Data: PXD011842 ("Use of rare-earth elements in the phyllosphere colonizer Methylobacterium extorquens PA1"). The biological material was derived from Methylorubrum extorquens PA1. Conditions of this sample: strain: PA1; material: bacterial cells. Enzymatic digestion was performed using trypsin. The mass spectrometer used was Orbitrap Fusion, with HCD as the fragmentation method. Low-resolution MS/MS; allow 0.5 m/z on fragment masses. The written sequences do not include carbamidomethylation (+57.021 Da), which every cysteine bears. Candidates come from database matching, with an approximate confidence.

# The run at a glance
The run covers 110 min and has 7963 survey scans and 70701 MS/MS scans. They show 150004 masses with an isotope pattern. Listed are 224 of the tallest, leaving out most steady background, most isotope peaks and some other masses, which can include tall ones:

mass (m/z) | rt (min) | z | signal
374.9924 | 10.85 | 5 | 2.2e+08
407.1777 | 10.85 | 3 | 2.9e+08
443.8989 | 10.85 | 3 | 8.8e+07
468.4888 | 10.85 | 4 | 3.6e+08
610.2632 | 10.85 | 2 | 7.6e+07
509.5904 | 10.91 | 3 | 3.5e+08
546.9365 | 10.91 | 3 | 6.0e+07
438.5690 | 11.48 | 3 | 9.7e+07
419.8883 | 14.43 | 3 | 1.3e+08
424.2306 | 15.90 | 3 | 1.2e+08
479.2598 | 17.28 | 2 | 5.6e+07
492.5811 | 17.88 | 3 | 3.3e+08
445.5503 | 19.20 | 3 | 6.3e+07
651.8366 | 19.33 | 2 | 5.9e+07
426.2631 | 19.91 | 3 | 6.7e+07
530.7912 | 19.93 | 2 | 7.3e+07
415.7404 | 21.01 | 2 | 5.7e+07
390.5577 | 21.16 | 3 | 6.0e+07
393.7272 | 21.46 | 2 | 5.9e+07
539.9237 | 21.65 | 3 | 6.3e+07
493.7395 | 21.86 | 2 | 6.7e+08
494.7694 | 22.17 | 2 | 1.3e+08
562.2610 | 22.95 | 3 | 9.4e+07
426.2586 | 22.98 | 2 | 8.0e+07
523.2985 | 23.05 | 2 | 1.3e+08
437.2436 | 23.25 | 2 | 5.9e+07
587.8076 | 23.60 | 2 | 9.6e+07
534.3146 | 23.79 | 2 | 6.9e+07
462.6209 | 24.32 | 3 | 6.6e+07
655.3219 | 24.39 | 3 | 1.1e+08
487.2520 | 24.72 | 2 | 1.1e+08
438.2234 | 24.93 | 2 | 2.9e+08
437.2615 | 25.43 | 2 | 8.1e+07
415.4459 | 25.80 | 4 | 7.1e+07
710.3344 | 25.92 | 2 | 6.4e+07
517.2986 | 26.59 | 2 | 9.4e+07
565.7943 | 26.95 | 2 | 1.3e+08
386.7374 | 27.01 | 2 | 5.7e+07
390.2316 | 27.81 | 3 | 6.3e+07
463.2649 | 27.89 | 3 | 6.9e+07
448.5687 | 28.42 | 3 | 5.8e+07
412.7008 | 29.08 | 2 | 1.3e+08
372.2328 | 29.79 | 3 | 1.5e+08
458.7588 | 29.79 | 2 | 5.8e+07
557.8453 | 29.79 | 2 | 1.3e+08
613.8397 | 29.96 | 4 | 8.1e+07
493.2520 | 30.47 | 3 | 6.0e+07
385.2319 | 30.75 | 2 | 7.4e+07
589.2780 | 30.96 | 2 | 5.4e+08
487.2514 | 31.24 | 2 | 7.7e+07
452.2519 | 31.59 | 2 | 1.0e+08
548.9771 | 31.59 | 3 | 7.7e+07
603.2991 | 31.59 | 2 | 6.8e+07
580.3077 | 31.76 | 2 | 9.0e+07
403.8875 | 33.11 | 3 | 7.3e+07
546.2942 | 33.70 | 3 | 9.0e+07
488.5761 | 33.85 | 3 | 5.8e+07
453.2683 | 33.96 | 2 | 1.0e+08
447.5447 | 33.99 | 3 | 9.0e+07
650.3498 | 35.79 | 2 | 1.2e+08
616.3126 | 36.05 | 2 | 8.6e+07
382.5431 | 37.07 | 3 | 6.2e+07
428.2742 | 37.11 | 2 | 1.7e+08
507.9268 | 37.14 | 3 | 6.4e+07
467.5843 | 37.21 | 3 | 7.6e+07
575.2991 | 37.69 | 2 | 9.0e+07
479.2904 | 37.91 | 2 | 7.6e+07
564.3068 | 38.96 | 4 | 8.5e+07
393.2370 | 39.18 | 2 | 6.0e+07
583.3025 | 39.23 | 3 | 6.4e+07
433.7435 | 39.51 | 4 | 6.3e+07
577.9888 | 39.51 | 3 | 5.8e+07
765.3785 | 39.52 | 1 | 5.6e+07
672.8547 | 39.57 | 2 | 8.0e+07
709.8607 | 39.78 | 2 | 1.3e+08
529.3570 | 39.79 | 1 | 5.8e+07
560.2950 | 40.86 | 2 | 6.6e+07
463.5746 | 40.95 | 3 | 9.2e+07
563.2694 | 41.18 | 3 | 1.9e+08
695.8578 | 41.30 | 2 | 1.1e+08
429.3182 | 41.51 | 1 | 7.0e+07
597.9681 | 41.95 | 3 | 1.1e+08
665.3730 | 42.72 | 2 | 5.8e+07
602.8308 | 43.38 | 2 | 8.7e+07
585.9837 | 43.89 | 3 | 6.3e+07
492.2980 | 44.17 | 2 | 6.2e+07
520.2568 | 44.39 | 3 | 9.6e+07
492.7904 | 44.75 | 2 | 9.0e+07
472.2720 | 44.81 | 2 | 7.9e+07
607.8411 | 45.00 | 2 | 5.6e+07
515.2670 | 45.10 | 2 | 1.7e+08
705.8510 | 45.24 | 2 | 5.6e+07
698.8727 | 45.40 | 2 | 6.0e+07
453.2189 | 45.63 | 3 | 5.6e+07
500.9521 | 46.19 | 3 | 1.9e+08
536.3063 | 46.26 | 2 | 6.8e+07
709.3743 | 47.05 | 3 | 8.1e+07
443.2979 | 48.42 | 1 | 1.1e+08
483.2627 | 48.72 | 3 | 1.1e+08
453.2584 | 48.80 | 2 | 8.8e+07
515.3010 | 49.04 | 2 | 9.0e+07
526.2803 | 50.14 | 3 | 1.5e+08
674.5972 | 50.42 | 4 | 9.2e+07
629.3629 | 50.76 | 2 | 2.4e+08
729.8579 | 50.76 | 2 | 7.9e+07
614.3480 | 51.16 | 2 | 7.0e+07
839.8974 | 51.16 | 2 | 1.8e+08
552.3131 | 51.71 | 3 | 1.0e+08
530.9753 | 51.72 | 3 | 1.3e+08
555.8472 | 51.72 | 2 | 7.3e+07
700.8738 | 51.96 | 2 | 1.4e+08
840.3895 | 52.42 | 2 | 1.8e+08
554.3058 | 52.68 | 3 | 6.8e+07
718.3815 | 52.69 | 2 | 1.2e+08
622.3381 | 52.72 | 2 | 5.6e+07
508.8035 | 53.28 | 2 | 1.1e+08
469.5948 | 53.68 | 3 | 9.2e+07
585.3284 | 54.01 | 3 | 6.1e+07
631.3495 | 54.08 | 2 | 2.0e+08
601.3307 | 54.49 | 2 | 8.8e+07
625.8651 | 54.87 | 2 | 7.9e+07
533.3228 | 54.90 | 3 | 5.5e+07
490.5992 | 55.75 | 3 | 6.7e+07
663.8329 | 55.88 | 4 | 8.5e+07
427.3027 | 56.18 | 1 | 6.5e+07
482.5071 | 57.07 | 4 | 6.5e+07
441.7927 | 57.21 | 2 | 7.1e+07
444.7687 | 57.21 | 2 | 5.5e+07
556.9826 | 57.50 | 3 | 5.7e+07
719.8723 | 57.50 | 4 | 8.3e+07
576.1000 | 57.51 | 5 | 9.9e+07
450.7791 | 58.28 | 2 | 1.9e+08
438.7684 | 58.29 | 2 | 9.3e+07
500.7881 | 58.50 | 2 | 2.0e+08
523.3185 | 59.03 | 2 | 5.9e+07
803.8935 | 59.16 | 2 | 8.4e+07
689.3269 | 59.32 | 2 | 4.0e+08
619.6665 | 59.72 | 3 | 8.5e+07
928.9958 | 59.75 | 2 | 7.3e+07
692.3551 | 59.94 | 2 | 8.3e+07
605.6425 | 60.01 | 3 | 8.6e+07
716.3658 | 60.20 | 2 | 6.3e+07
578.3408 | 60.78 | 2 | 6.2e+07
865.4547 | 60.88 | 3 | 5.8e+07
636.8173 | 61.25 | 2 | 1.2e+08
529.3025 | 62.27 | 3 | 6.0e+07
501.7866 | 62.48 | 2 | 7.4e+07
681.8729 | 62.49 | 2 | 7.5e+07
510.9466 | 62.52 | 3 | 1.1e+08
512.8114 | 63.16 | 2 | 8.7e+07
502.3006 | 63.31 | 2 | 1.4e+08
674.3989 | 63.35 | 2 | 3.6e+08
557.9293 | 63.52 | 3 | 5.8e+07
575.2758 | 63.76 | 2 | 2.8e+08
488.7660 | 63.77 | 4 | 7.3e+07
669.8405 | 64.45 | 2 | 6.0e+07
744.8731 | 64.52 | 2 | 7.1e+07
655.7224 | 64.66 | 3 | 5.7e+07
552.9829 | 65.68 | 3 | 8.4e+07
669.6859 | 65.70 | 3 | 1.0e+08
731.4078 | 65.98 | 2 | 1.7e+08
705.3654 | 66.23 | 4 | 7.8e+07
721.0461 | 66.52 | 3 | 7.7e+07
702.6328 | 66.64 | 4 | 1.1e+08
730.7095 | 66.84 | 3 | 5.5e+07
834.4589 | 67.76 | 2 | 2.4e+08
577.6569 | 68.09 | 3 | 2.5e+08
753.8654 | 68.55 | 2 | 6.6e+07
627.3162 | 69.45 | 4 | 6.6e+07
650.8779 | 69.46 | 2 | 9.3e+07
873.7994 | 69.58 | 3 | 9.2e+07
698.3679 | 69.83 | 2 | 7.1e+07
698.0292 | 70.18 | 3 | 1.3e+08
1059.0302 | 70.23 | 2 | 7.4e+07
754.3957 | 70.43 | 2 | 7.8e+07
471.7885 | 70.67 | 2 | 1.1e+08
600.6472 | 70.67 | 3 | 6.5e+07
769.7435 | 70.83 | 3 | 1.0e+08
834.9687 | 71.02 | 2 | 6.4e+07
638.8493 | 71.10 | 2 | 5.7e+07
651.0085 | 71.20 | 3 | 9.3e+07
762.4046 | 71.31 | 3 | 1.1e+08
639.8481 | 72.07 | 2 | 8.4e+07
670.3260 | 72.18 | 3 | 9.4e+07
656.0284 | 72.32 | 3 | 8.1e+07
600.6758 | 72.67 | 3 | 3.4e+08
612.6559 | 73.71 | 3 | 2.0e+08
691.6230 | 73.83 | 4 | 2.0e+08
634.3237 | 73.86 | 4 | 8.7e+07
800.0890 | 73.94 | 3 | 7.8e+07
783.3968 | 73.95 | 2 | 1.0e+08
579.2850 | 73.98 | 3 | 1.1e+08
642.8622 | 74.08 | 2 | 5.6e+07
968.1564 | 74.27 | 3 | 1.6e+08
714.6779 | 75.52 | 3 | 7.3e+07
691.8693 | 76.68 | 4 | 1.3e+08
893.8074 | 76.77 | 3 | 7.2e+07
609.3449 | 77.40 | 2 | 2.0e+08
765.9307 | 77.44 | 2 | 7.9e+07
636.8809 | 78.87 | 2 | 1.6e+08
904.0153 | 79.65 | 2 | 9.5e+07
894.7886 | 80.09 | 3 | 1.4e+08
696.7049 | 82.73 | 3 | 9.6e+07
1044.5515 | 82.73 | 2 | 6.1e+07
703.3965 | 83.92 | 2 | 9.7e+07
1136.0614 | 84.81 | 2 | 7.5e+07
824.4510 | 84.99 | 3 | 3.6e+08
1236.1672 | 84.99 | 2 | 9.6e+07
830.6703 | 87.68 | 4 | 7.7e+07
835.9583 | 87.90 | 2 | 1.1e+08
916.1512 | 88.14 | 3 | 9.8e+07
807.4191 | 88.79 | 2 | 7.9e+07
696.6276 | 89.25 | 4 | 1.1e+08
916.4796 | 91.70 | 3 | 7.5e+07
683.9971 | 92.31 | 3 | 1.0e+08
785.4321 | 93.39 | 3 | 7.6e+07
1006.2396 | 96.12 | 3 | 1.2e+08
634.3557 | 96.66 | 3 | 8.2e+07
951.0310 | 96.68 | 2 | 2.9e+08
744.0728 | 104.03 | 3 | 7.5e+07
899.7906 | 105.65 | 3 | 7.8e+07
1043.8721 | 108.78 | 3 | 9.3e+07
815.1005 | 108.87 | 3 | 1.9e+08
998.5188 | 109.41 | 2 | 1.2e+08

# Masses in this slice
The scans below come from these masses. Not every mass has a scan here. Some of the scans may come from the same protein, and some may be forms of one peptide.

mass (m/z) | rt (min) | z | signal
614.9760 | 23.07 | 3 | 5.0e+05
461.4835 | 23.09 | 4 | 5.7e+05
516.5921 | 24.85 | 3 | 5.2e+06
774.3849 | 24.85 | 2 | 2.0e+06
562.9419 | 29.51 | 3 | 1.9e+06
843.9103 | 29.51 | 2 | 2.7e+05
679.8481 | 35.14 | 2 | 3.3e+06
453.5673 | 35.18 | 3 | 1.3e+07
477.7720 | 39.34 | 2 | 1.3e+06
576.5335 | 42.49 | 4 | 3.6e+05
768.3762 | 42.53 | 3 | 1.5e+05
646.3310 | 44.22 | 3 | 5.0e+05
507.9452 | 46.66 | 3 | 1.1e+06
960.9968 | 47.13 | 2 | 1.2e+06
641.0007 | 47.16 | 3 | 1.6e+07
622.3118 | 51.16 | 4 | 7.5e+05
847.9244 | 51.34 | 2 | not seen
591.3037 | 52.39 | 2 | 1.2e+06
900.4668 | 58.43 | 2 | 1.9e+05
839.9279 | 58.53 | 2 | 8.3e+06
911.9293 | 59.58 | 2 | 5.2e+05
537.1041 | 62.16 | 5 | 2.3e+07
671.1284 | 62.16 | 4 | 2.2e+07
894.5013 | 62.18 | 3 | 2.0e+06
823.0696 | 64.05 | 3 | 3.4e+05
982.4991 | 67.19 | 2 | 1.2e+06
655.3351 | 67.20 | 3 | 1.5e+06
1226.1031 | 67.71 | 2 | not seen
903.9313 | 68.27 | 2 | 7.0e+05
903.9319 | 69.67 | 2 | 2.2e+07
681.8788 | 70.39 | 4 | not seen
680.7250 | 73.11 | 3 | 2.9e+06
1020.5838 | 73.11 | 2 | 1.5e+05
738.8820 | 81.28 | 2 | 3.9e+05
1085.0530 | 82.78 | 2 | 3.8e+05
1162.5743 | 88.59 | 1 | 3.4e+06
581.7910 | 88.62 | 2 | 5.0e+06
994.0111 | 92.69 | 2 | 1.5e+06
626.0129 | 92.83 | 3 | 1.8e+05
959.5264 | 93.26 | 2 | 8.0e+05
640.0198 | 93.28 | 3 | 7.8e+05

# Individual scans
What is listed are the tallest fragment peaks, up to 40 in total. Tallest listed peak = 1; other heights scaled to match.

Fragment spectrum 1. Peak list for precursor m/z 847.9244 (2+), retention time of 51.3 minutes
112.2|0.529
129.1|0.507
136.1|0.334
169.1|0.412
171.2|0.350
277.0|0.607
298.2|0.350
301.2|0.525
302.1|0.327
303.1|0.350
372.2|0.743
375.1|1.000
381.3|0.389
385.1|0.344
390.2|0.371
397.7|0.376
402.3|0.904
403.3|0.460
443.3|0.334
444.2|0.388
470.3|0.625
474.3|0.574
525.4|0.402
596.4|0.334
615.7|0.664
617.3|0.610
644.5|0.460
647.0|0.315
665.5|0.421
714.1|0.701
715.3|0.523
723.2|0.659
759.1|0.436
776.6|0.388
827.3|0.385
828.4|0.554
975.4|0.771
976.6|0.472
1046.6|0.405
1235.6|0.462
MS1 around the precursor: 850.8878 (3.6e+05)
Match: EM(ox)IAYGSNVVGGVTPGK (highly likely)
Protein: Succinate--CoA ligase [ADP-forming] subunit alpha (mtkB, A0A1S1P988, Methylorubrum extorquens)
Explained peaks: 129.1 y1-H2O; 136.1 Y immonium; 277.0 b2; 301.2 y3; 372.2 b3-H2O; 390.2 b3; 402.3 y4

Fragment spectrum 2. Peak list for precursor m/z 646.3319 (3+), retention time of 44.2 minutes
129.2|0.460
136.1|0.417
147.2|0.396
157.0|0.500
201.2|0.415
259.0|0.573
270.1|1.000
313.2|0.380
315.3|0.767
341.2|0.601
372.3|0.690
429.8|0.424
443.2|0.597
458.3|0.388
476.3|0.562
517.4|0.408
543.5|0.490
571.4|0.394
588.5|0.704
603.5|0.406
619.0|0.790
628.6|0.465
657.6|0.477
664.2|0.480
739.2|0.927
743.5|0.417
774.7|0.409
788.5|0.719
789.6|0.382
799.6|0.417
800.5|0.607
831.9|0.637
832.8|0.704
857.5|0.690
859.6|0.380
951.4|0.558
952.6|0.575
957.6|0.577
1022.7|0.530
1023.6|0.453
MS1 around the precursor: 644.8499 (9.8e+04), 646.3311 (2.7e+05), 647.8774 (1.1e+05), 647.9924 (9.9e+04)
Match: EM(ox)IAYGSNVVGGVTPGKGGK (highly likely)
Protein: Succinate--CoA ligase [ADP-forming] subunit alpha (mtkB, A0A1S1P988, Methylorubrum extorquens)
Explained peaks: 129.2 y1-H2O; 136.1 Y immonium; 147.2 y1; 543.5 y6; 603.5 y19(3+); 657.6 y15(2+); 739.2 y16(2+); 743.5 y8; 774.7 y17(2+) or b16(2+); 800.5 y9; 857.5 y10

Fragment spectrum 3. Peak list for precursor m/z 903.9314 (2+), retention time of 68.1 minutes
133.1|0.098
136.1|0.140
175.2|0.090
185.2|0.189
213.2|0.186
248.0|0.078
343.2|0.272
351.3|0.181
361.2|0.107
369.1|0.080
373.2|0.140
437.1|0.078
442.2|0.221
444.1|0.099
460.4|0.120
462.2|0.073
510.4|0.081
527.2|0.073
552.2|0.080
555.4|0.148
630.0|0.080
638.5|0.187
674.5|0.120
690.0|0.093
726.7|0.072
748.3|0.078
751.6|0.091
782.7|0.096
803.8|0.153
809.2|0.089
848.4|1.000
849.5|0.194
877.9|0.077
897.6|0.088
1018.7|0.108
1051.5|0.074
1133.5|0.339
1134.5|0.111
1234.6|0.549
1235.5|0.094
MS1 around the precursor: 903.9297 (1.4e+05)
Match: LVCSITDGIPAQDMMR (almost certain)
Protein: Succinate--CoA ligase [ADP-forming] subunit alpha (mtkB, A0A1S1P988, Methylorubrum extorquens)
Explained peaks: 175.2 y1; 185.2 a2; 213.2 b2; 373.2 b3; 437.1 y3; 442.2 b4-H2O; 460.4 b4; 552.2 y4; 555.4 b5-H2O; 674.5 b6; 751.6 y6; 848.4 y7; 849.5 y7 M+1; 1018.7 y9; 1133.5 y10; 1134.5 y10 M+1; 1234.6 y11; 1235.5 y11 M+1

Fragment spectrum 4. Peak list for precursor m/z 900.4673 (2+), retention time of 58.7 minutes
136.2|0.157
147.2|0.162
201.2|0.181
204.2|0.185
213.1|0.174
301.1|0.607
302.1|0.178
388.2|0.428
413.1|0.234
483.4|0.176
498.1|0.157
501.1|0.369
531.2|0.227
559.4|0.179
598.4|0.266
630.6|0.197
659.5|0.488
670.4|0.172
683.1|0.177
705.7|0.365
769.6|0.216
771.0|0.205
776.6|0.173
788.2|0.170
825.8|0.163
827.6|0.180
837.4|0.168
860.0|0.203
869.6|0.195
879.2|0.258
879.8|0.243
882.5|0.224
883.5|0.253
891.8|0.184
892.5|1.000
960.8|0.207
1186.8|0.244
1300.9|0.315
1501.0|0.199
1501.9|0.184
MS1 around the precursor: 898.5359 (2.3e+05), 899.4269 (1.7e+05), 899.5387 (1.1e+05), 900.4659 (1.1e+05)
Match: (carb)-RTMVVGPNCAGIISPGK (about even)
Protein: Succinate--CoA ligase [ADP-forming] subunit alpha (mtkB, A0A1S1P988, Methylorubrum extorquens), if the peptide is right
Explained peaks: 147.2 y1; 204.2 y2; 301.1 y3 or b2; 388.2 y4; 501.1 y5; 531.2 b4; 659.5 a6; 670.4 b6-NH3; 827.6 b16(2+); 891.8 p-H2O(2+); 1186.8 b11

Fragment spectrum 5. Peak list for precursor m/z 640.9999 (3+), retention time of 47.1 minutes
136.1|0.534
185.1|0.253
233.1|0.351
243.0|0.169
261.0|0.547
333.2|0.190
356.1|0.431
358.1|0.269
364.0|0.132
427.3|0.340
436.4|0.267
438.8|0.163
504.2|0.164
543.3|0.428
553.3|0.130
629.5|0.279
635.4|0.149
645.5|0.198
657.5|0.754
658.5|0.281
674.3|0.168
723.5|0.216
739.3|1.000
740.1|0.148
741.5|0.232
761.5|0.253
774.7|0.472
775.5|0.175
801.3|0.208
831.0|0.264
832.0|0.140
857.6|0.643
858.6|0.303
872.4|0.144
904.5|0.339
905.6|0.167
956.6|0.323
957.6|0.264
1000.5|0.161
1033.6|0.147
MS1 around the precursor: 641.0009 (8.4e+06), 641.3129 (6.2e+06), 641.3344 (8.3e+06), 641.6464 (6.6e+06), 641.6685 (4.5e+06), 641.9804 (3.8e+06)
Compared with scan 2, the neutral mass is about 16.00 Da lighter. Shared peaks include scan 2's y6, y10, y15(2+) and y16(2+).
Match: EMIAYGSNVVGGVTPGKGGK (highly likely)
Protein: Succinate--CoA ligase [ADP-forming] subunit alpha (mtkB, A0A1S1P988, Methylorubrum extorquens)
Explained peaks: 136.1 Y immonium; 233.1 a2; 243.0 b2-H2O or y3-H2O; 261.0 y3 or b2; 333.2 b6(2+); 356.1 b3-H2O; 438.8 y15(3+); 543.3 y6; 657.5 y15(2+); 739.3 y16(2+); 774.7 y17(2+); 831.0 b17(2+) or y18(2+); 857.6 y10; 858.6 y10 M+1; 956.6 y11

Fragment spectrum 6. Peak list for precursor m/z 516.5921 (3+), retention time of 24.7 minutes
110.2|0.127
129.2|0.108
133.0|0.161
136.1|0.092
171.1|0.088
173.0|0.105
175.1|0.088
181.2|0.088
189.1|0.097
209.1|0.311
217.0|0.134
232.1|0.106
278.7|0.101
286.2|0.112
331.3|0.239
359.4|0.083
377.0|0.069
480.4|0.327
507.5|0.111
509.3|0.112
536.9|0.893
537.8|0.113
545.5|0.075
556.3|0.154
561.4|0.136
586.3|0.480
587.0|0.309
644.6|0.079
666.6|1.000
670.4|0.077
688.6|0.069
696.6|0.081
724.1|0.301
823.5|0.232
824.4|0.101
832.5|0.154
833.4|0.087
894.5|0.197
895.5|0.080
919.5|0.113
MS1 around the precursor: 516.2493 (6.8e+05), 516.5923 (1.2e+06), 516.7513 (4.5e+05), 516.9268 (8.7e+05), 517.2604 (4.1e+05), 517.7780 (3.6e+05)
Match: TDCVIIQSQGDRR (almost certain)
Protein: Invasion associated locus B family protein (KEC54_16965, A0AAX3WC45, Methylorubrum extorquens)
Explained peaks: 175.1 y1; 189.1 a2 or b3(2+); 217.0 b2; 331.3 y2; 377.0 b3; 480.4 y8(2+); 536.9 y9(2+); 586.3 y10(2+); 666.6 y11(2+); 724.1 y12(2+)

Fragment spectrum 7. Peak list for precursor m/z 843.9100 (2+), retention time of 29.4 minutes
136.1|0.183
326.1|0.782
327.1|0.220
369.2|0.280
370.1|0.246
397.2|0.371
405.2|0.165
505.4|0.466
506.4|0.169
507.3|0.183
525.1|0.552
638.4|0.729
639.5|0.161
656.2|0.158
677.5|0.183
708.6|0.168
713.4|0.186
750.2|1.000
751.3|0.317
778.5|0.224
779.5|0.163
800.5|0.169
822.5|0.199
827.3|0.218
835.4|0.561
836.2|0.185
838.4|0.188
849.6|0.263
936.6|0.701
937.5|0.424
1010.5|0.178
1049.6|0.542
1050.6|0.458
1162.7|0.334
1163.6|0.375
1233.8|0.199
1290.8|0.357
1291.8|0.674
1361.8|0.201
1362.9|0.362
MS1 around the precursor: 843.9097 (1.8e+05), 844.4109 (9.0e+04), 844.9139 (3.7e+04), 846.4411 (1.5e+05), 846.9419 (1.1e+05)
Match: MGHAGAIISATGDSAAEK (almost certain)
Protein: Succinate--CoA ligase [ADP-forming] subunit alpha (mtkB, A0A1S1P988, Methylorubrum extorquens)
Explained peaks: 326.1 b3; 369.2 a4; 397.2 b4; 505.4 y5; 506.4 y5 M+1; 507.3 b6-H2O; 525.1 b6; 638.4 b7; 639.5 b7 M+1; 677.5 y7; 750.2 y16(2+); 778.5 y8; 835.4 p-H2O(2+); 838.4 b9; 849.6 y9; 936.6 y10; 937.5 y10 M+1; 1010.5 b11; 1049.6 y11; 1050.6 y11 M+1; 1162.7 y12; 1233.8 y13; 1290.8 y14; 1361.8 y15

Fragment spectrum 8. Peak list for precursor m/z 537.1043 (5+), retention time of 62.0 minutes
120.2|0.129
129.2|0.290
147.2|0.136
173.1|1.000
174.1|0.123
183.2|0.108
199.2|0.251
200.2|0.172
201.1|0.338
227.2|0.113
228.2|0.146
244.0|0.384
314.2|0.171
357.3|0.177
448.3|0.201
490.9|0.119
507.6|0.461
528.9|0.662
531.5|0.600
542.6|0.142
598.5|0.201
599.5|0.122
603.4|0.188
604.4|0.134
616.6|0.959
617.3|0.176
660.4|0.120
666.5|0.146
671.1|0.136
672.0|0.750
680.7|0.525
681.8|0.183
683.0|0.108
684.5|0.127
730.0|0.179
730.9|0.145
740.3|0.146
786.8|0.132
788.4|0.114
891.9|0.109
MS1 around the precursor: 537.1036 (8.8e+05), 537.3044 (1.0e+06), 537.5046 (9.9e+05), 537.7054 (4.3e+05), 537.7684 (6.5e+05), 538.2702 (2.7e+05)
Match: SILIDEKTPILVQGITGDKGTFHAK (almost certain)
Protein: Succinate--CoA ligase [ADP-forming] subunit alpha (mtkB, A0A1S1P988, Methylorubrum extorquens)
Explained peaks: 120.2 F immonium; 129.2 y1-H2O; 147.2 y1; 173.1 a2; 183.2 b2-H2O; 201.1 b2; 314.2 b3; 531.5 y10(2+); 603.4 y5; 616.6 y12(2+); 660.4 y6; 680.7 y13(2+); 730.0 y14(2+); 786.8 y15(2+); 788.4 y7; 891.9 y17(2+)

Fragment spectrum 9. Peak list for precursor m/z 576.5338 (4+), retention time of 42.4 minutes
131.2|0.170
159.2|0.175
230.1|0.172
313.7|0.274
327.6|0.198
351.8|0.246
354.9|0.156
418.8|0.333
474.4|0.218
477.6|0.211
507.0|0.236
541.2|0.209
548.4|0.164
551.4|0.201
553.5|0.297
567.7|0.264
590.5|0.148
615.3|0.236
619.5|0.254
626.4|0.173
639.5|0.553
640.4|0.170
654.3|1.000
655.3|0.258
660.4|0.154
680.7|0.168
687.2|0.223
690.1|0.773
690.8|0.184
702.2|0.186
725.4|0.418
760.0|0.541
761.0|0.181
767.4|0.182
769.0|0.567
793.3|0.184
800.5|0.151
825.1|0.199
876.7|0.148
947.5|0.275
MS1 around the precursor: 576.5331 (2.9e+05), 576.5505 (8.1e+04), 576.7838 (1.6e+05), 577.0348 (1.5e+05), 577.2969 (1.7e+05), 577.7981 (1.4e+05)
Match: M(ox)GHAGAIISATGDSAAEKAEIMR (almost certain)
Protein: Succinate--CoA ligase [ADP-forming] subunit alpha (mtkB, A0A1S1P988, Methylorubrum extorquens)
Explained peaks: 327.6 b7(2+); 474.4 y8(2+); 541.2 b6; 548.4 y4; 553.5 y10(2+); 619.5 y5; 639.5 y12(2+); 654.3 b7; 655.3 b7 M+1; 690.1 y13(2+); 725.4 y14(2+); 760.0 y15-H2O(2+); 767.4 b8; 769.0 y15(2+); 947.5 y8

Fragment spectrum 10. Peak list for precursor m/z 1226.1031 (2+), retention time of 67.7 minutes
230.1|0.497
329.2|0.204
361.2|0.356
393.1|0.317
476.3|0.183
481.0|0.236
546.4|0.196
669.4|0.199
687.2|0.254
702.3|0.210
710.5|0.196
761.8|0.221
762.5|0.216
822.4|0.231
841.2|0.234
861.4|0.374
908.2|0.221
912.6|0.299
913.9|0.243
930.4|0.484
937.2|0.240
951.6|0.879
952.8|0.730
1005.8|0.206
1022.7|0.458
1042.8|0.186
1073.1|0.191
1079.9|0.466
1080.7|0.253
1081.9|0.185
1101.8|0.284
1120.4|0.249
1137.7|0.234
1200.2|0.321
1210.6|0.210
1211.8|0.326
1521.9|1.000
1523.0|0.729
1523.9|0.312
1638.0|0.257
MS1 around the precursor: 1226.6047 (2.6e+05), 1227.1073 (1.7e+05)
Match: TQYSFSTDPTLMGAPSGHLVSVR (highly likely)
Protein: Formate--tetrahydrofolate ligase (fhs, A9VZT0, Methylorubrum extorquens)
Explained peaks: 230.1 b2; 361.2 y3; 393.1 b3; 710.5 y6; 761.8 y15(2+); 912.6 b8-H2O; 930.4 b8; 951.6 y9; 1022.7 y10; 1210.6 y12; 1521.9 y15; 1523.0 y15 M+1

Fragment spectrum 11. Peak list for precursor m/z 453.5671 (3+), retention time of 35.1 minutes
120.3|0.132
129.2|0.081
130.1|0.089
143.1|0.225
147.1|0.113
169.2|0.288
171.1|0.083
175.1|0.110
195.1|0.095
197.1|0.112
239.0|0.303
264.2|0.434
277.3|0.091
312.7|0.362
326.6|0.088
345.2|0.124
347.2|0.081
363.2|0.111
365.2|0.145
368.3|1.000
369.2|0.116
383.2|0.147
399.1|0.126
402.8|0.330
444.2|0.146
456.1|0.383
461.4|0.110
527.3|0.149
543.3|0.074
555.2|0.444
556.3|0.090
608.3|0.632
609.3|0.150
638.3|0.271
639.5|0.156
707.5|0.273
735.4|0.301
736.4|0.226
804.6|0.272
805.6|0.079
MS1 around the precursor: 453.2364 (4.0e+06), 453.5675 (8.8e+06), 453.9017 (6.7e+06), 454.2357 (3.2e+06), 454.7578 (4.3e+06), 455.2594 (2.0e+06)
Match: THCGVPVFNTVK (almost certain)
Protein: Succinate--CoA ligase [ADP-forming] subunit alpha (mtkB, A0A1S1P988, Methylorubrum extorquens)
Explained peaks: 129.2 y1-H2O; 147.1 y1; 239.0 b2; 326.6 b6(2+); 345.2 y6-H2O(2+); 347.2 y3; 399.1 b3; 402.8 y7(2+); 444.2 y4-NH3; 456.1 b4; 461.4 y4; 555.2 b5; 556.3 b5 M+1; 608.3 y5; 609.3 y5 M+1; 707.5 y6

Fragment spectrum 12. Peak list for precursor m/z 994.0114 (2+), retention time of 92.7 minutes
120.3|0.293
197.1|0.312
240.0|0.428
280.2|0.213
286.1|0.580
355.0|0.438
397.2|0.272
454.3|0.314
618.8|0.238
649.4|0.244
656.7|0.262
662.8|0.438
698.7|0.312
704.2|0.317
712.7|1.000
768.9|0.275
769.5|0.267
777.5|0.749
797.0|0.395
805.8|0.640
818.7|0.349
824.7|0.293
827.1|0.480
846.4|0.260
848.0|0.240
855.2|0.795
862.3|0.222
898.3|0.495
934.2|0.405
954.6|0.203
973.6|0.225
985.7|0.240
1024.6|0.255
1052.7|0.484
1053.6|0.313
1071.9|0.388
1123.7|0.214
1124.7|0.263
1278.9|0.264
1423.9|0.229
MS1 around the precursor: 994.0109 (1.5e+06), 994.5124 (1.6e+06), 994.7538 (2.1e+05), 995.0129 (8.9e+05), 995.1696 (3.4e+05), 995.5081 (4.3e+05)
Match: VPAADTIRLDAN(deam)GQIDGLF (more likely than not) or VPAADTIRLDANGQ(deam)IDGLF (less likely)
Protein: Formate--tetrahydrofolate ligase (fhs, A9VZT0, Methylorubrum extorquens), if the peptide is right
Explained peaks (top candidate): 120.3 F immonium; 197.1 b2; 240.0 a3; 454.3 b5; 712.7 b14(2+); 768.9 b15(2+); 824.7 b8; 846.4 y8-H2O; 855.2 b17(2+); 1024.6 a10; 1052.7 b10; 1053.6 b10 M+1; 1123.7 b11; 1278.9 b13-NH3; 1423.9 b14

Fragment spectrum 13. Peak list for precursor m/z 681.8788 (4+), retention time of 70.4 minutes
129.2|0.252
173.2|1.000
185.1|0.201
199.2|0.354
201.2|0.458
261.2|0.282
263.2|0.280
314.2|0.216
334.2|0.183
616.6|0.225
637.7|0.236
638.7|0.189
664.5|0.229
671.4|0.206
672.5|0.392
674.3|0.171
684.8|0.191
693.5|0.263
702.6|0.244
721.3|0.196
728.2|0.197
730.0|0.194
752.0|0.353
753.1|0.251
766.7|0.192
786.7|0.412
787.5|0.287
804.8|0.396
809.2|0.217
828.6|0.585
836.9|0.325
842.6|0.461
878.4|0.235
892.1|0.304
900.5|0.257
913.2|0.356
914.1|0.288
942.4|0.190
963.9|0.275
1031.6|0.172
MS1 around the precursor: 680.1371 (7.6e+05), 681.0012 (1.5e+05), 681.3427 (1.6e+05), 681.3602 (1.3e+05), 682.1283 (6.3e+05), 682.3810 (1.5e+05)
Match: unknown

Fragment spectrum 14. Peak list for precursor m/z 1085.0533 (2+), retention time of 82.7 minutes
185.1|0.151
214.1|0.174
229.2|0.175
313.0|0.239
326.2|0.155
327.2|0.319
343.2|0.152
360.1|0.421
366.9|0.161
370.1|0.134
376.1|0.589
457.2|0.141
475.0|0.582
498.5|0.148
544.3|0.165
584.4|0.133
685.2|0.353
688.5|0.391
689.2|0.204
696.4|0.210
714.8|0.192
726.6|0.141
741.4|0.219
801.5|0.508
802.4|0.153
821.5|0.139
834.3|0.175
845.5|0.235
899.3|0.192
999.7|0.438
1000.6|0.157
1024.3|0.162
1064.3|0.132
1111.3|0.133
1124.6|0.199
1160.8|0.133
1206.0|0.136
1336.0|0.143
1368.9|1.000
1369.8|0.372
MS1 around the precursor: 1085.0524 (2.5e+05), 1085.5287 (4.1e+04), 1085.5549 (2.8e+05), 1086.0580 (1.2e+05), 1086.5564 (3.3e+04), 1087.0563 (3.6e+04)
Match: DMEVVNLPSGQPTLNLTGGAR (highly likely)
Protein: Holo-[acyl-carrier-protein] synthase (acpS, A9W511, Methylorubrum extorquens)
Explained peaks: 229.2 b2-H2O or y2-NH3; 343.2 y4-NH3; 360.1 y4; 376.1 b3; 457.2 b4-H2O; 475.0 b4; 685.2 y14(2+); 688.5 y7 or b6; 741.4 y15(2+); 801.5 y8 or b7; 999.7 y10; 1000.6 y10 M+1; 1368.9 y14; 1369.8 y14 M+1

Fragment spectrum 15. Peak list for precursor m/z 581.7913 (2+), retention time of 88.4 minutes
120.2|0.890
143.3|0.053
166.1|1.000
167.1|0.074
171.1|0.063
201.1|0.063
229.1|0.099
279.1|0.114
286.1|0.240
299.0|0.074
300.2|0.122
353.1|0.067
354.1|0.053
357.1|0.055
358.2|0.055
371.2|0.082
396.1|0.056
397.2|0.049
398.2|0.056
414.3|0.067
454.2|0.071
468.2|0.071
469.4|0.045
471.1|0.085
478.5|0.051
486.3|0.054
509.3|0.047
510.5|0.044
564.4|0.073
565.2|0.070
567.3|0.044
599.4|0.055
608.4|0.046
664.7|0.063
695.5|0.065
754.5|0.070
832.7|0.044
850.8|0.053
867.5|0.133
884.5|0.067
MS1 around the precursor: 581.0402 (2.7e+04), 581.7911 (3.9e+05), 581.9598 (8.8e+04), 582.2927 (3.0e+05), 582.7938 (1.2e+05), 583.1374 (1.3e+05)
Match: LDANGQIDGLF (almost certain)
Protein: Formate--tetrahydrofolate ligase (fhs, A9VZT0, Methylorubrum extorquens)
Explained peaks: 120.2 F immonium; 166.1 y1; 201.1 a2; 229.1 b2; 279.1 y2; 300.2 b3; 396.1 b4-H2O; 414.3 b4; 454.2 b5-NH3; 471.1 b5; 564.4 y5; 599.4 b6; 695.5 b7-NH3; 867.5 b9-NH3; 884.5 b9

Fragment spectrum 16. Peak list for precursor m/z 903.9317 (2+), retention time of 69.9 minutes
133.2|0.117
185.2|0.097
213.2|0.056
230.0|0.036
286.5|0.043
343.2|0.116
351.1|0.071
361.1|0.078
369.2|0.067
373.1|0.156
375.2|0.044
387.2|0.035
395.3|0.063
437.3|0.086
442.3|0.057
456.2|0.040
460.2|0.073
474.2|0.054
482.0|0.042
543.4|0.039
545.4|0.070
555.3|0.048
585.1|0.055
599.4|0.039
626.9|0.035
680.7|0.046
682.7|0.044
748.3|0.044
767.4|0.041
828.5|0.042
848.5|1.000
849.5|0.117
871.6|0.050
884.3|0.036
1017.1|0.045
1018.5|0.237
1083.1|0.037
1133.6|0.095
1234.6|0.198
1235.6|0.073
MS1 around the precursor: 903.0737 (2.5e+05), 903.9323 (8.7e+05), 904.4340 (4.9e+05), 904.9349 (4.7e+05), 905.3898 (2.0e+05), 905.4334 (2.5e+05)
Same precursor as scan 3, but 2 min later. Recurring here: that scan's b2, b3, b4, y3, y7, y9, y10 and y11.
Match: LVCSITDGIPAQDMMR (almost certain)
Protein: Succinate--CoA ligase [ADP-forming] subunit alpha (mtkB, A0A1S1P988, Methylorubrum extorquens)
Explained peaks: 185.2 a2; 213.2 b2; 373.1 b3; 437.3 y3; 442.3 b4-H2O; 460.2 b4; 545.4 a5; 555.3 b5-H2O; 828.5 b8-H2O; 848.5 y7; 849.5 y7 M+1; 1018.5 y9; 1133.6 y10; 1234.6 y11; 1235.6 y11 M+1

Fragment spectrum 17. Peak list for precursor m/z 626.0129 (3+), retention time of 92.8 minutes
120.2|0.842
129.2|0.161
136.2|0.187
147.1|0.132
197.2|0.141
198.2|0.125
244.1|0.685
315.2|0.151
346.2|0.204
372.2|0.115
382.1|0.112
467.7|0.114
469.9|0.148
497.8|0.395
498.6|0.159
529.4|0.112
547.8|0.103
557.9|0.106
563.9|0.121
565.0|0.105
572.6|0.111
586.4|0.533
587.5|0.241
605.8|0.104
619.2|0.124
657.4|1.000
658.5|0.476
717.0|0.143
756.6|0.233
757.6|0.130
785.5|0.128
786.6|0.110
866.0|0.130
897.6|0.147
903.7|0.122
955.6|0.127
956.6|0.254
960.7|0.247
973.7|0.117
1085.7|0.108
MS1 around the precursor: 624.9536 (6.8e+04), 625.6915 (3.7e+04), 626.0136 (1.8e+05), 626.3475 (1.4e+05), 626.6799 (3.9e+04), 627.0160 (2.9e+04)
Match: EN(deam)FSKPVIGFVAGLTAPK (highly likely)
Protein: Succinate--CoA ligase [ADP-forming] subunit alpha (mtkB, A0A1S1P988, Methylorubrum extorquens)
Explained peaks: 120.2 F immonium; 129.2 y1-H2O; 147.1 y1; 244.1 y2; 315.2 y3; 529.4 y5; 586.4 y6; 587.5 y6 M+1; 657.4 y7; 658.5 y7 M+1; 756.6 y8; 757.6 y8 M+1; 785.5 b7-H2O; 903.7 y9; 955.6 b9-H2O; 960.7 y10; 973.7 b9

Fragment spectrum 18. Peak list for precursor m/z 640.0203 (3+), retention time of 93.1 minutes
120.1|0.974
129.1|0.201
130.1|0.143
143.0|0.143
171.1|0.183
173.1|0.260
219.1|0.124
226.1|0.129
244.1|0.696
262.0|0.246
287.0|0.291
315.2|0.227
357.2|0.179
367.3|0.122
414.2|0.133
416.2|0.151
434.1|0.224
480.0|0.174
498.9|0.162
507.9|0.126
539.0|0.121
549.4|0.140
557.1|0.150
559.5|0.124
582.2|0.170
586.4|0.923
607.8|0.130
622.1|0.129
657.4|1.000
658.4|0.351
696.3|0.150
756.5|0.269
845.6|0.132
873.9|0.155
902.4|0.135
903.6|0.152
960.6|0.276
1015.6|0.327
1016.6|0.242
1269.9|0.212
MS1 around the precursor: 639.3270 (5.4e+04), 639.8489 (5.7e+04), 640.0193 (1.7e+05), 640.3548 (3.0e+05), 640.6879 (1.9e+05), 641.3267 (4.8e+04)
Against scan 17, the neutral mass is about 42.02 Da heavier. The peaks in common include scan 17's y2, y3, y6, y7, y8, y9 and y10. Moved by the same mass: that scan's b9 to 1015.6.
Match: (carb)-ENFSKPVIGFVAGLTAPK (highly likely)
Protein: Succinate--CoA ligase [ADP-forming] subunit alpha (mtkB, A0A1S1P988, Methylorubrum extorquens)
Explained peaks: 120.1 F immonium; 129.1 y1-H2O; 173.1 b1; 226.1 y2-H2O; 244.1 y2; 287.0 b2; 315.2 y3; 416.2 y4 or b3-H2O; 434.1 b3; 480.0 b8(2+); 582.2 b10(2+); 586.4 y6; 657.4 y7; 658.4 y7 M+1; 756.5 y8; 845.6 b7; 873.9 y17(2+); 903.6 y9; 960.6 y10; 1015.6 b9; 1016.6 b9 M+1; 1269.9 y13

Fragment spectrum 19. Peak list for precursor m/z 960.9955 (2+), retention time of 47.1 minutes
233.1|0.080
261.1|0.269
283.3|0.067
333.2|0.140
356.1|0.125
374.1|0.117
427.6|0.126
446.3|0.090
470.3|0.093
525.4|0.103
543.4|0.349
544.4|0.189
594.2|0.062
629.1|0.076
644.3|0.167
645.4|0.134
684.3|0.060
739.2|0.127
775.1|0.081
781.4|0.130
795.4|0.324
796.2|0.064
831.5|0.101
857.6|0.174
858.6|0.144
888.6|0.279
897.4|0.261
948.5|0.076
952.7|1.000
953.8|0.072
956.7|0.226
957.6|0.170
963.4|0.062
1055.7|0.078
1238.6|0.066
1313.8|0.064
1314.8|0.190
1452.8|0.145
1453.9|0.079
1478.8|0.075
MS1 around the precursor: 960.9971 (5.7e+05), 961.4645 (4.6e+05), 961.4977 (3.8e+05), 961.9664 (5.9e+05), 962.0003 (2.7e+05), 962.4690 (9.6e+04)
Same neutral mass as scan 5, at another charge and at about the same time. The peaks in common include that scan's y6, y10, y11 and y16(2+).
Match: EMIAYGSNVVGGVTPGKGGK (almost certain)
Protein: Succinate--CoA ligase [ADP-forming] subunit alpha (mtkB, A0A1S1P988, Methylorubrum extorquens)
Explained peaks: 233.1 a2; 261.1 b2 or y3; 356.1 b3-H2O; 374.1 b3; 446.3 y5; 525.4 y6-H2O; 543.4 y6; 629.1 y14(2+); 644.3 y7; 739.2 y16(2+); 857.6 y10; 948.5 b9-NH3; 956.7 y11; 957.6 y11 M+1; 1055.7 y12; 1238.6 y14-H2O; 1313.8 y15

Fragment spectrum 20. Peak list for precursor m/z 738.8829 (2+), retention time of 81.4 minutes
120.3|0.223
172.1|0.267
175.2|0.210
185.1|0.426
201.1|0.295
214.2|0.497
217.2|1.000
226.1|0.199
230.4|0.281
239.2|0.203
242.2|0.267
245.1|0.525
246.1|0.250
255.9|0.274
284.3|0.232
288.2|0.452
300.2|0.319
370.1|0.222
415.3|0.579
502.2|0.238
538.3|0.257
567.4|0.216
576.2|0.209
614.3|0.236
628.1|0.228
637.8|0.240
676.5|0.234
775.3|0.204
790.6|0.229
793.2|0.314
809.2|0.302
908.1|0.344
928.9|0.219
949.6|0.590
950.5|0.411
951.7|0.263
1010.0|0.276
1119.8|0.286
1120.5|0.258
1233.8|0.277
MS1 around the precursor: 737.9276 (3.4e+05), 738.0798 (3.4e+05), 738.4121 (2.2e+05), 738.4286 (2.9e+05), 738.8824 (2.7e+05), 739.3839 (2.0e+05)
Match: MILGIGTDLCDIR (almost certain)
Protein: Holo-[acyl-carrier-protein] synthase (acpS, A9W511, Methylorubrum extorquens)
Explained peaks: 175.2 y1; 217.2 a2; 245.1 b2; 288.2 y2; 415.3 b4; 567.4 b6-H2O; 676.5 y5; 949.6 y8; 950.5 y8 M+1; 1119.8 y10

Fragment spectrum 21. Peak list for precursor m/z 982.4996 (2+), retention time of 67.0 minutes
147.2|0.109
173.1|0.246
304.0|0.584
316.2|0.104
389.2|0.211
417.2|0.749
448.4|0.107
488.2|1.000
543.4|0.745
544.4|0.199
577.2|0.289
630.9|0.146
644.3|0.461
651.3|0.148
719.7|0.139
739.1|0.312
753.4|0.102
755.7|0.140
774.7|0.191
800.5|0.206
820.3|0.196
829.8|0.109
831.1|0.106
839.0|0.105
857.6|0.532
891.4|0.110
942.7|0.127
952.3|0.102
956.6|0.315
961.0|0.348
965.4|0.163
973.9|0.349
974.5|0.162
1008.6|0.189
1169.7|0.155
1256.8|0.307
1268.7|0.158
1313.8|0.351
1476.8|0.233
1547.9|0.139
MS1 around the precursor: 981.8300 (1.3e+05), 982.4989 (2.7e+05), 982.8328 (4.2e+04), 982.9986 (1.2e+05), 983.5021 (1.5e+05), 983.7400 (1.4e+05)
Compared with scan 5, this peptide measures about 43.01 Da heavier. Shared peaks include scan 5's y6, y10, y11, y16(2+) and y17(2+).
Match: (carb)-EMIAYGSNVVGGVTPGKGGK (highly likely)
Protein: Succinate--CoA ligase [ADP-forming] subunit alpha (mtkB, A0A1S1P988, Methylorubrum extorquens)
Explained peaks: 147.2 y1; 173.1 b1; 304.0 b2; 389.2 y4 or a3; 417.2 b3; 488.2 b4; 543.4 y6; 544.4 y6 M+1; 644.3 y7; 651.3 b5; 739.1 y16(2+); 774.7 y17(2+); 800.5 y9; 831.1 y18(2+); 857.6 y10; 891.4 b8-H2O; 956.6 y11; 973.9 p-H2O(2+); 1008.6 b9; 1169.7 y13; 1256.8 y14; 1313.8 y15; 1476.8 y16; 1547.9 y17

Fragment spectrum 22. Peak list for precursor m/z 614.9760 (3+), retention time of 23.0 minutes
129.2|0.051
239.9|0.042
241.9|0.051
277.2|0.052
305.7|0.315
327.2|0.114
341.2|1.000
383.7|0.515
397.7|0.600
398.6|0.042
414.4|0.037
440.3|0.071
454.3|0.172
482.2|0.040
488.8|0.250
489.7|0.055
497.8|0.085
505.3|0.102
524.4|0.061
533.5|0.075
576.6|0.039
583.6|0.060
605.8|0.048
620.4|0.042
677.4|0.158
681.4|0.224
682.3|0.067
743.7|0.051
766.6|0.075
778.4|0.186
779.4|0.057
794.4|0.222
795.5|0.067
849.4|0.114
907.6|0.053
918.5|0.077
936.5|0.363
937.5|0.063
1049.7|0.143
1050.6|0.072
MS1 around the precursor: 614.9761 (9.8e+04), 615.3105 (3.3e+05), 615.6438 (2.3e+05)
Relative to scan 7, the neutral mass is about 156.10 Da heavier. Recurring here: that scan's y5, y7, y8, y9, y10 and y11. Shifted by that mass: scan 7's b3 to 482.2 (b4 here), b7 to 794.4 (b8 here).
Match: RMGHAGAIISATGDSAAEK (almost certain)
Protein: Succinate--CoA ligase [ADP-forming] subunit alpha (mtkB, A0A1S1P988, Methylorubrum extorquens)
Explained peaks: 241.9 b4(2+); 277.2 b5(2+); 305.7 b6(2+); 327.2 b3-H2O; 341.2 b7(2+); 397.7 b8(2+); 454.3 b9(2+) or a4; 482.2 b4; 488.8 b10-H2O(2+); 497.8 b10(2+); 505.3 y5; 524.4 b11-H2O(2+); 533.5 b11(2+); 620.4 y6; 677.4 y7; 681.4 b7 or y15(2+); 778.4 y8; 779.4 y8 M+1; 794.4 b8; 795.5 b8 M+1; 849.4 y9; 907.6 b9; 918.5 y10-H2O; 936.5 y10; 937.5 y10 M+1; 1049.7 y11; 1050.6 y11 M+1

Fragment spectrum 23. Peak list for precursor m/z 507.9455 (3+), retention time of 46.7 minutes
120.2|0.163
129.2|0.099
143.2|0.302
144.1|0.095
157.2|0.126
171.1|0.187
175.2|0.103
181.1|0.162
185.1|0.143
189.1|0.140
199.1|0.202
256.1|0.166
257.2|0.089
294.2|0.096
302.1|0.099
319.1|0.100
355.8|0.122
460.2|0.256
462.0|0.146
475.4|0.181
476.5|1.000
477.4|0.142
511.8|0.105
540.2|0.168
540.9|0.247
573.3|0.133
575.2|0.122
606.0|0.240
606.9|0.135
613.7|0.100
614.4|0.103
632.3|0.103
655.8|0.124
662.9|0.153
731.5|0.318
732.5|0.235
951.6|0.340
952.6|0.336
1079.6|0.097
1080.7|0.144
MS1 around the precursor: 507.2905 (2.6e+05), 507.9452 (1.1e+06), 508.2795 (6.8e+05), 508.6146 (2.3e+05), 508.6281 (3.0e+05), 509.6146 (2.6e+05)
Match: PTLMGAPSGHLVSVR (almost certain)
Protein: Formate--tetrahydrofolate ligase (fhs, A9VZT0, Methylorubrum extorquens)
Explained peaks: 171.1 a2; 175.2 y1; 181.1 b2-H2O or y3(2+); 199.1 b2; 256.1 y2-H2O; 294.2 b3-H2O; 355.8 y6(2+); 460.2 y4; 475.4 b10(2+); 476.5 y9(2+); 511.8 y10(2+); 540.2 y11(2+); 573.3 y5; 606.0 y12(2+); 951.6 y9; 1079.6 y11

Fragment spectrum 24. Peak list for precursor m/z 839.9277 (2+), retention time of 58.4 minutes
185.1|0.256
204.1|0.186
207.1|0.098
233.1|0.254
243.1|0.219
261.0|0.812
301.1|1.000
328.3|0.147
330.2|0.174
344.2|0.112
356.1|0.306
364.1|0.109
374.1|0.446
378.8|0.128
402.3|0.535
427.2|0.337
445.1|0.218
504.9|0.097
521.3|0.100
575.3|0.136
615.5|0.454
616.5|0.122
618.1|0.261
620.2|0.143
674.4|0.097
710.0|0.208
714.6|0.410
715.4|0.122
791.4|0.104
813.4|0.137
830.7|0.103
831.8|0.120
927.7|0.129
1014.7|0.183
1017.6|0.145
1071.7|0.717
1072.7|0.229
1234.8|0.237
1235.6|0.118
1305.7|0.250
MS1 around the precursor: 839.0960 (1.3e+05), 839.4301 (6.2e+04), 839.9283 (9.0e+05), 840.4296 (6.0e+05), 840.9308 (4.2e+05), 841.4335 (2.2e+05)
Relative to scan 1, this peptide measures about 15.99 Da lighter. Recurring here: that scan's y3 and y4. Shifted by that mass: scan 1's b2 to 261.0, b3 to 374.1.
Match: EMIAYGSNVVGGVTPGK (almost certain)
Protein: Succinate--CoA ligase [ADP-forming] subunit alpha (mtkB, A0A1S1P988, Methylorubrum extorquens)
Explained peaks: 204.1 y2; 233.1 a2; 243.1 b2-H2O; 261.0 b2; 301.1 y3; 356.1 b3-H2O; 374.1 b3; 402.3 y4; 427.2 b4-H2O; 445.1 b4; 615.5 y7; 616.5 y7 M+1; 618.1 y13(2+); 710.0 y15(2+); 714.6 y8; 715.4 y8 M+1; 813.4 y9; 831.8 p-NH3(2+); 927.7 y10; 1014.7 y11; 1071.7 y12; 1072.7 y12 M+1; 1234.8 y13; 1235.6 y13 M+1; 1305.7 y14

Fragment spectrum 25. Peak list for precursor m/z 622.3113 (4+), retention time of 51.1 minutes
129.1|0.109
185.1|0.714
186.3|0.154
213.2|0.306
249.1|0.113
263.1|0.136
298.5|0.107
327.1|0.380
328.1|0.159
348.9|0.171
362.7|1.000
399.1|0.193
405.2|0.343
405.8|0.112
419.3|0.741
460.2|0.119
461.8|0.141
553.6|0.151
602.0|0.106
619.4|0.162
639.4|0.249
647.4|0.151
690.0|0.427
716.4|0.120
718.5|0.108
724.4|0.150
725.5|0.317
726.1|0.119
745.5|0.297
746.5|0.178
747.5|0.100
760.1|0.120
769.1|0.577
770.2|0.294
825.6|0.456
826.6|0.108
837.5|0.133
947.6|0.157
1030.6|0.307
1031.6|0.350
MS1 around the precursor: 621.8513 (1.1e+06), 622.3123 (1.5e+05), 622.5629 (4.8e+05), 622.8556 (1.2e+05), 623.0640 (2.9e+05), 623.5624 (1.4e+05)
Compared with scan 9, the neutral mass is about 183.11 Da heavier. Shared peaks include that scan's y5, y8, y10(2+), y12(2+), y13(2+), y14(2+) and y15(2+). Shifted by that mass: that scan's b6 to 724.4 (b7 here), b7 to 837.5 (b8 here).
Match: (carb)-RMGHAGAIISATGDSAAEKAEIMR (about even)
Protein: Succinate--CoA ligase [ADP-forming] subunit alpha (mtkB, A0A1S1P988, Methylorubrum extorquens), if the peptide is right
Explained peaks: 263.1 b4(2+); 327.1 b6(2+); 362.7 b7(2+); 419.3 y3; 553.6 y10(2+); 619.4 y5; 639.4 y12(2+); 647.4 b20(3+); 690.0 y13(2+); 724.4 b7; 725.5 y14(2+); 760.1 y15-H2O(2+); 769.1 y15(2+); 825.6 y16(2+); 837.5 b8; 947.6 y8

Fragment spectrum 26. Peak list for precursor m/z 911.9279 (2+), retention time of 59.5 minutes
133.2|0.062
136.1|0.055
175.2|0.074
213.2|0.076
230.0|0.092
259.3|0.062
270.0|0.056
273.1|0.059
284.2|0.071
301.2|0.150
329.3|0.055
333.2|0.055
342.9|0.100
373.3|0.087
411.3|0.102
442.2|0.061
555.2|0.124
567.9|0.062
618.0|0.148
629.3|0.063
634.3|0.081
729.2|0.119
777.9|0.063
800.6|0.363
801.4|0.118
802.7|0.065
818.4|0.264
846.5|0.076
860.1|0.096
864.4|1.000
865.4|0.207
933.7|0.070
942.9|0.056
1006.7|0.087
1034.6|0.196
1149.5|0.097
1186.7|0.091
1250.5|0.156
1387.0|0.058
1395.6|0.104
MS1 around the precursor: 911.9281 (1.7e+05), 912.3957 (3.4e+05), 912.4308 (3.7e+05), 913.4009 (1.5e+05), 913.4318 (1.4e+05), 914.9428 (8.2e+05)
Compared with scan 16, the neutral mass is about 15.99 Da heavier. Recurring here: that scan's b2 and b3. Moved by the same mass: scan 16's y7 to 864.4, y9 to 1034.6, y10 to 1149.5, y11 to 1250.5.
Match: LVCSITDGIPAQDMM(ox)R (about even) or LVCSITDGIPAQDM(ox)MR (about even)
Protein: Succinate--CoA ligase [ADP-forming] subunit alpha (mtkB, A0A1S1P988, Methylorubrum extorquens)
Explained peaks (top candidate): 175.2 y1; 213.2 b2; 373.3 b3; 442.2 b4-H2O; 555.2 b5-H2O; 818.4 a8; 864.4 y7; 865.4 y7 M+1; 1034.6 y9; 1149.5 y10; 1250.5 y11

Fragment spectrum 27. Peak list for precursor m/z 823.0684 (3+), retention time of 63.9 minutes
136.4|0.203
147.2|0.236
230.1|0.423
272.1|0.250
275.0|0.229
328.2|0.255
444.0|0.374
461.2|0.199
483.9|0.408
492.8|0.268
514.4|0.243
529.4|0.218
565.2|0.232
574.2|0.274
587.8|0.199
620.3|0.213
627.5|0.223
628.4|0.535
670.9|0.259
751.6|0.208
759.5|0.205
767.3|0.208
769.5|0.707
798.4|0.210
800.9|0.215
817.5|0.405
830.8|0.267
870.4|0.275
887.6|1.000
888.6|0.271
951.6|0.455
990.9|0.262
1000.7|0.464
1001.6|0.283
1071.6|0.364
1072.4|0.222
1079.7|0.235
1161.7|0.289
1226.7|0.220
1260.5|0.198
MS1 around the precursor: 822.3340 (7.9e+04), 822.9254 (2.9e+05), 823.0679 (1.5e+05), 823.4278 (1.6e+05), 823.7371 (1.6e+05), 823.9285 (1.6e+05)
Against scan 10, this peptide measures about 15.99 Da heavier. The peaks in common include that scan's b2 and y9. Shifted by that mass, divided by the ion's charge: scan 10's y12 to 1226.7, y15(2+) to 769.5.
Match: TQYSFSTDPTLM(ox)GAPSGHLVSVR (highly likely)
Protein: Formate--tetrahydrofolate ligase (fhs, A9VZT0, Methylorubrum extorquens)
Explained peaks: 136.4 Y immonium; 230.1 b2; 514.4 b9(2+); 627.5 b5; 767.3 y7; 769.5 y15(2+); 798.4 b7-NH3 or b15-H2O(2+); 817.5 p-H2O(3+); 870.4 b17-H2O(2+); 951.6 y9; 1079.7 y11; 1226.7 y12

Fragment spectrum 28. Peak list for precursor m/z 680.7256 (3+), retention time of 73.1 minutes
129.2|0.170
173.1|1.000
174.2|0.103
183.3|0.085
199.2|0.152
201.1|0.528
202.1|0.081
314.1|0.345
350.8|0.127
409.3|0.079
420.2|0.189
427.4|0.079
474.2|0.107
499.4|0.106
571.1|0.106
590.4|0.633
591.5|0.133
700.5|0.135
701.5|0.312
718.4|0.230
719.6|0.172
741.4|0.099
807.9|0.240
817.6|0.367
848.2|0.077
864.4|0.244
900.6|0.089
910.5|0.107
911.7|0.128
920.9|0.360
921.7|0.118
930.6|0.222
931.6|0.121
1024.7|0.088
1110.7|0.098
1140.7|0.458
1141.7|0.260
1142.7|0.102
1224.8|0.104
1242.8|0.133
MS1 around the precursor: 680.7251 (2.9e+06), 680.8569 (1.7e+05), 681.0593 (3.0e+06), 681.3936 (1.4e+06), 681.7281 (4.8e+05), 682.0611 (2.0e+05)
Against scan 8, the neutral mass is about 641.33 Da lighter. The peaks in common include scan 8's b2 and b3. Moved by the same mass, divided by the ion's charge: scan 8's y17(2+) to 571.1 (y11(2+) here).
Match: SILIDEKTPILVQGITGDK (almost certain)
Protein: Succinate--CoA ligase [ADP-forming] subunit alpha (mtkB, A0A1S1P988, Methylorubrum extorquens)
Explained peaks: 129.2 y1-H2O; 173.1 a2; 201.1 b2; 314.1 b3; 420.2 y4; 427.4 b4; 499.4 b9(2+); 571.1 y11(2+); 590.4 y6; 591.5 y6 M+1; 700.5 y7-H2O; 701.5 y7-NH3; 718.4 y7; 807.9 y15(2+); 817.6 y8; 864.4 y16(2+); 900.6 b8; 911.7 y17-H2O(2+); 920.9 y17(2+); 930.6 y9; 931.6 y9 M+1; 1110.7 b10; 1140.7 y11; 1141.7 y11 M+1; 1224.8 y12-NH3

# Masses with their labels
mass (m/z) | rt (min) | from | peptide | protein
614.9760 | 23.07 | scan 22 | RMGHAGAIISATGDSAAEK | mtkB
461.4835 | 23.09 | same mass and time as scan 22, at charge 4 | RMGHAGAIISATGDSAAEK | mtkB
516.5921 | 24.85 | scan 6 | TDCVIIQSQGDRR | Invasion associated locus B family protein (A0AAX3WC45)
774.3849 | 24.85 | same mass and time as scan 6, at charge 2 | TDCVIIQSQGDRR | Invasion associated locus B family protein (A0AAX3WC45)
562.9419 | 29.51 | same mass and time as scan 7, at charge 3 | MGHAGAIISATGDSAAEK | mtkB
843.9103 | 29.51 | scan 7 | MGHAGAIISATGDSAAEK | mtkB
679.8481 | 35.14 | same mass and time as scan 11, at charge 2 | THCGVPVFNTVK | mtkB
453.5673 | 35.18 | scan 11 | THCGVPVFNTVK | mtkB
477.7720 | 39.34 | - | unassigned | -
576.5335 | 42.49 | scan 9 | M(ox)GHAGAIISATGDSAAEKAEIMR | mtkB
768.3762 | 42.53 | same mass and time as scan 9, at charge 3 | M(ox)GHAGAIISATGDSAAEKAEIMR | mtkB
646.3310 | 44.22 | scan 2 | EM(ox)IAYGSNVVGGVTPGKGGK | mtkB
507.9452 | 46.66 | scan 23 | PTLMGAPSGHLVSVR | fhs
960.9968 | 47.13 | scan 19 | EMIAYGSNVVGGVTPGKGGK | mtkB
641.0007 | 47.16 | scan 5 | EMIAYGSNVVGGVTPGKGGK | mtkB
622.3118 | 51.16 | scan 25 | (carb)-RMGHAGAIISATGDSAAEKAEIMR (uncertain) | mtkB, if the peptide is right
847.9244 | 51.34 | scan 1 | EM(ox)IAYGSNVVGGVTPGK | mtkB
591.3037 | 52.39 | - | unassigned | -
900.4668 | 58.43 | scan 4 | (carb)-RTMVVGPNCAGIISPGK (only a guess) | mtkB, if the peptide is right
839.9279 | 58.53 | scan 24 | EMIAYGSNVVGGVTPGK | mtkB
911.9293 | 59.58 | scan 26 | LVCSITDGIPAQDMM(ox)R (site uncertain) | mtkB
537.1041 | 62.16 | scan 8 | SILIDEKTPILVQGITGDKGTFHAK | mtkB
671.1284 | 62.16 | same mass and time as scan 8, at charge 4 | SILIDEKTPILVQGITGDKGTFHAK | mtkB
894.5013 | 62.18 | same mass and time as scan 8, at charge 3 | SILIDEKTPILVQGITGDKGTFHAK | mtkB
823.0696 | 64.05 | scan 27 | TQYSFSTDPTLM(ox)GAPSGHLVSVR | fhs
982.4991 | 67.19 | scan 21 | (carb)-EMIAYGSNVVGGVTPGKGGK | mtkB
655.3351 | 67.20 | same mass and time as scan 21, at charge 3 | (carb)-EMIAYGSNVVGGVTPGKGGK | mtkB
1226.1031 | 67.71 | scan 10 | TQYSFSTDPTLMGAPSGHLVSVR | fhs
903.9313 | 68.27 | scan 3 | LVCSITDGIPAQDMMR | mtkB
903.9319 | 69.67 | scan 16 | LVCSITDGIPAQDMMR | mtkB
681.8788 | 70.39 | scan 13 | unassigned | -
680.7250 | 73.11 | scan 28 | SILIDEKTPILVQGITGDK | mtkB
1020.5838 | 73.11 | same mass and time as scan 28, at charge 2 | SILIDEKTPILVQGITGDK | mtkB
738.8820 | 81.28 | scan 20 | MILGIGTDLCDIR | acpS
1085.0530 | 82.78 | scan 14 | DMEVVNLPSGQPTLNLTGGAR | acpS
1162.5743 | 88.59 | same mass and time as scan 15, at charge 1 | LDANGQIDGLF | fhs
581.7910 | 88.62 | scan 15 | LDANGQIDGLF | fhs
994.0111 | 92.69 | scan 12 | VPAADTIRLDAN(deam)GQIDGLF (uncertain) | fhs, if the peptide is right
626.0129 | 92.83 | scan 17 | EN(deam)FSKPVIGFVAGLTAPK | mtkB
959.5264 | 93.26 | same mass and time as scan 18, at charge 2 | (carb)-ENFSKPVIGFVAGLTAPK | mtkB
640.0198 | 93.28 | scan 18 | (carb)-ENFSKPVIGFVAGLTAPK | mtkB

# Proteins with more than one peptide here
- Scans 1, 2, 3, 5, 7, 8, 9, 11, 16, 17, 18, 19, 21, 22, 24, 26 and 28: 10 peptides of Succinate--CoA ligase [ADP-forming] subunit alpha (mtkB, A0A1S1P988, Methylorubrum extorquens). These scans cover residues 2-58, 92-107, 228-245 and 248-271 of its 296 residues. Scans 4 and 25 may belong here too.
- Scans 10, 15, 23 and 27: 3 peptides of Formate--tetrahydrofolate ligase (fhs, A9VZT0, Methylorubrum extorquens). These scans cover residues 490-512 and 547-557 of its 557 residues. Scan 12 may belong here too.
- Scans 14 and 20: 2 peptides of Holo-[acyl-carrier-protein] synthase (acpS, A9W511, Methylorubrum extorquens). These scans cover residues 1-13 and 75-95 of its 136 residues.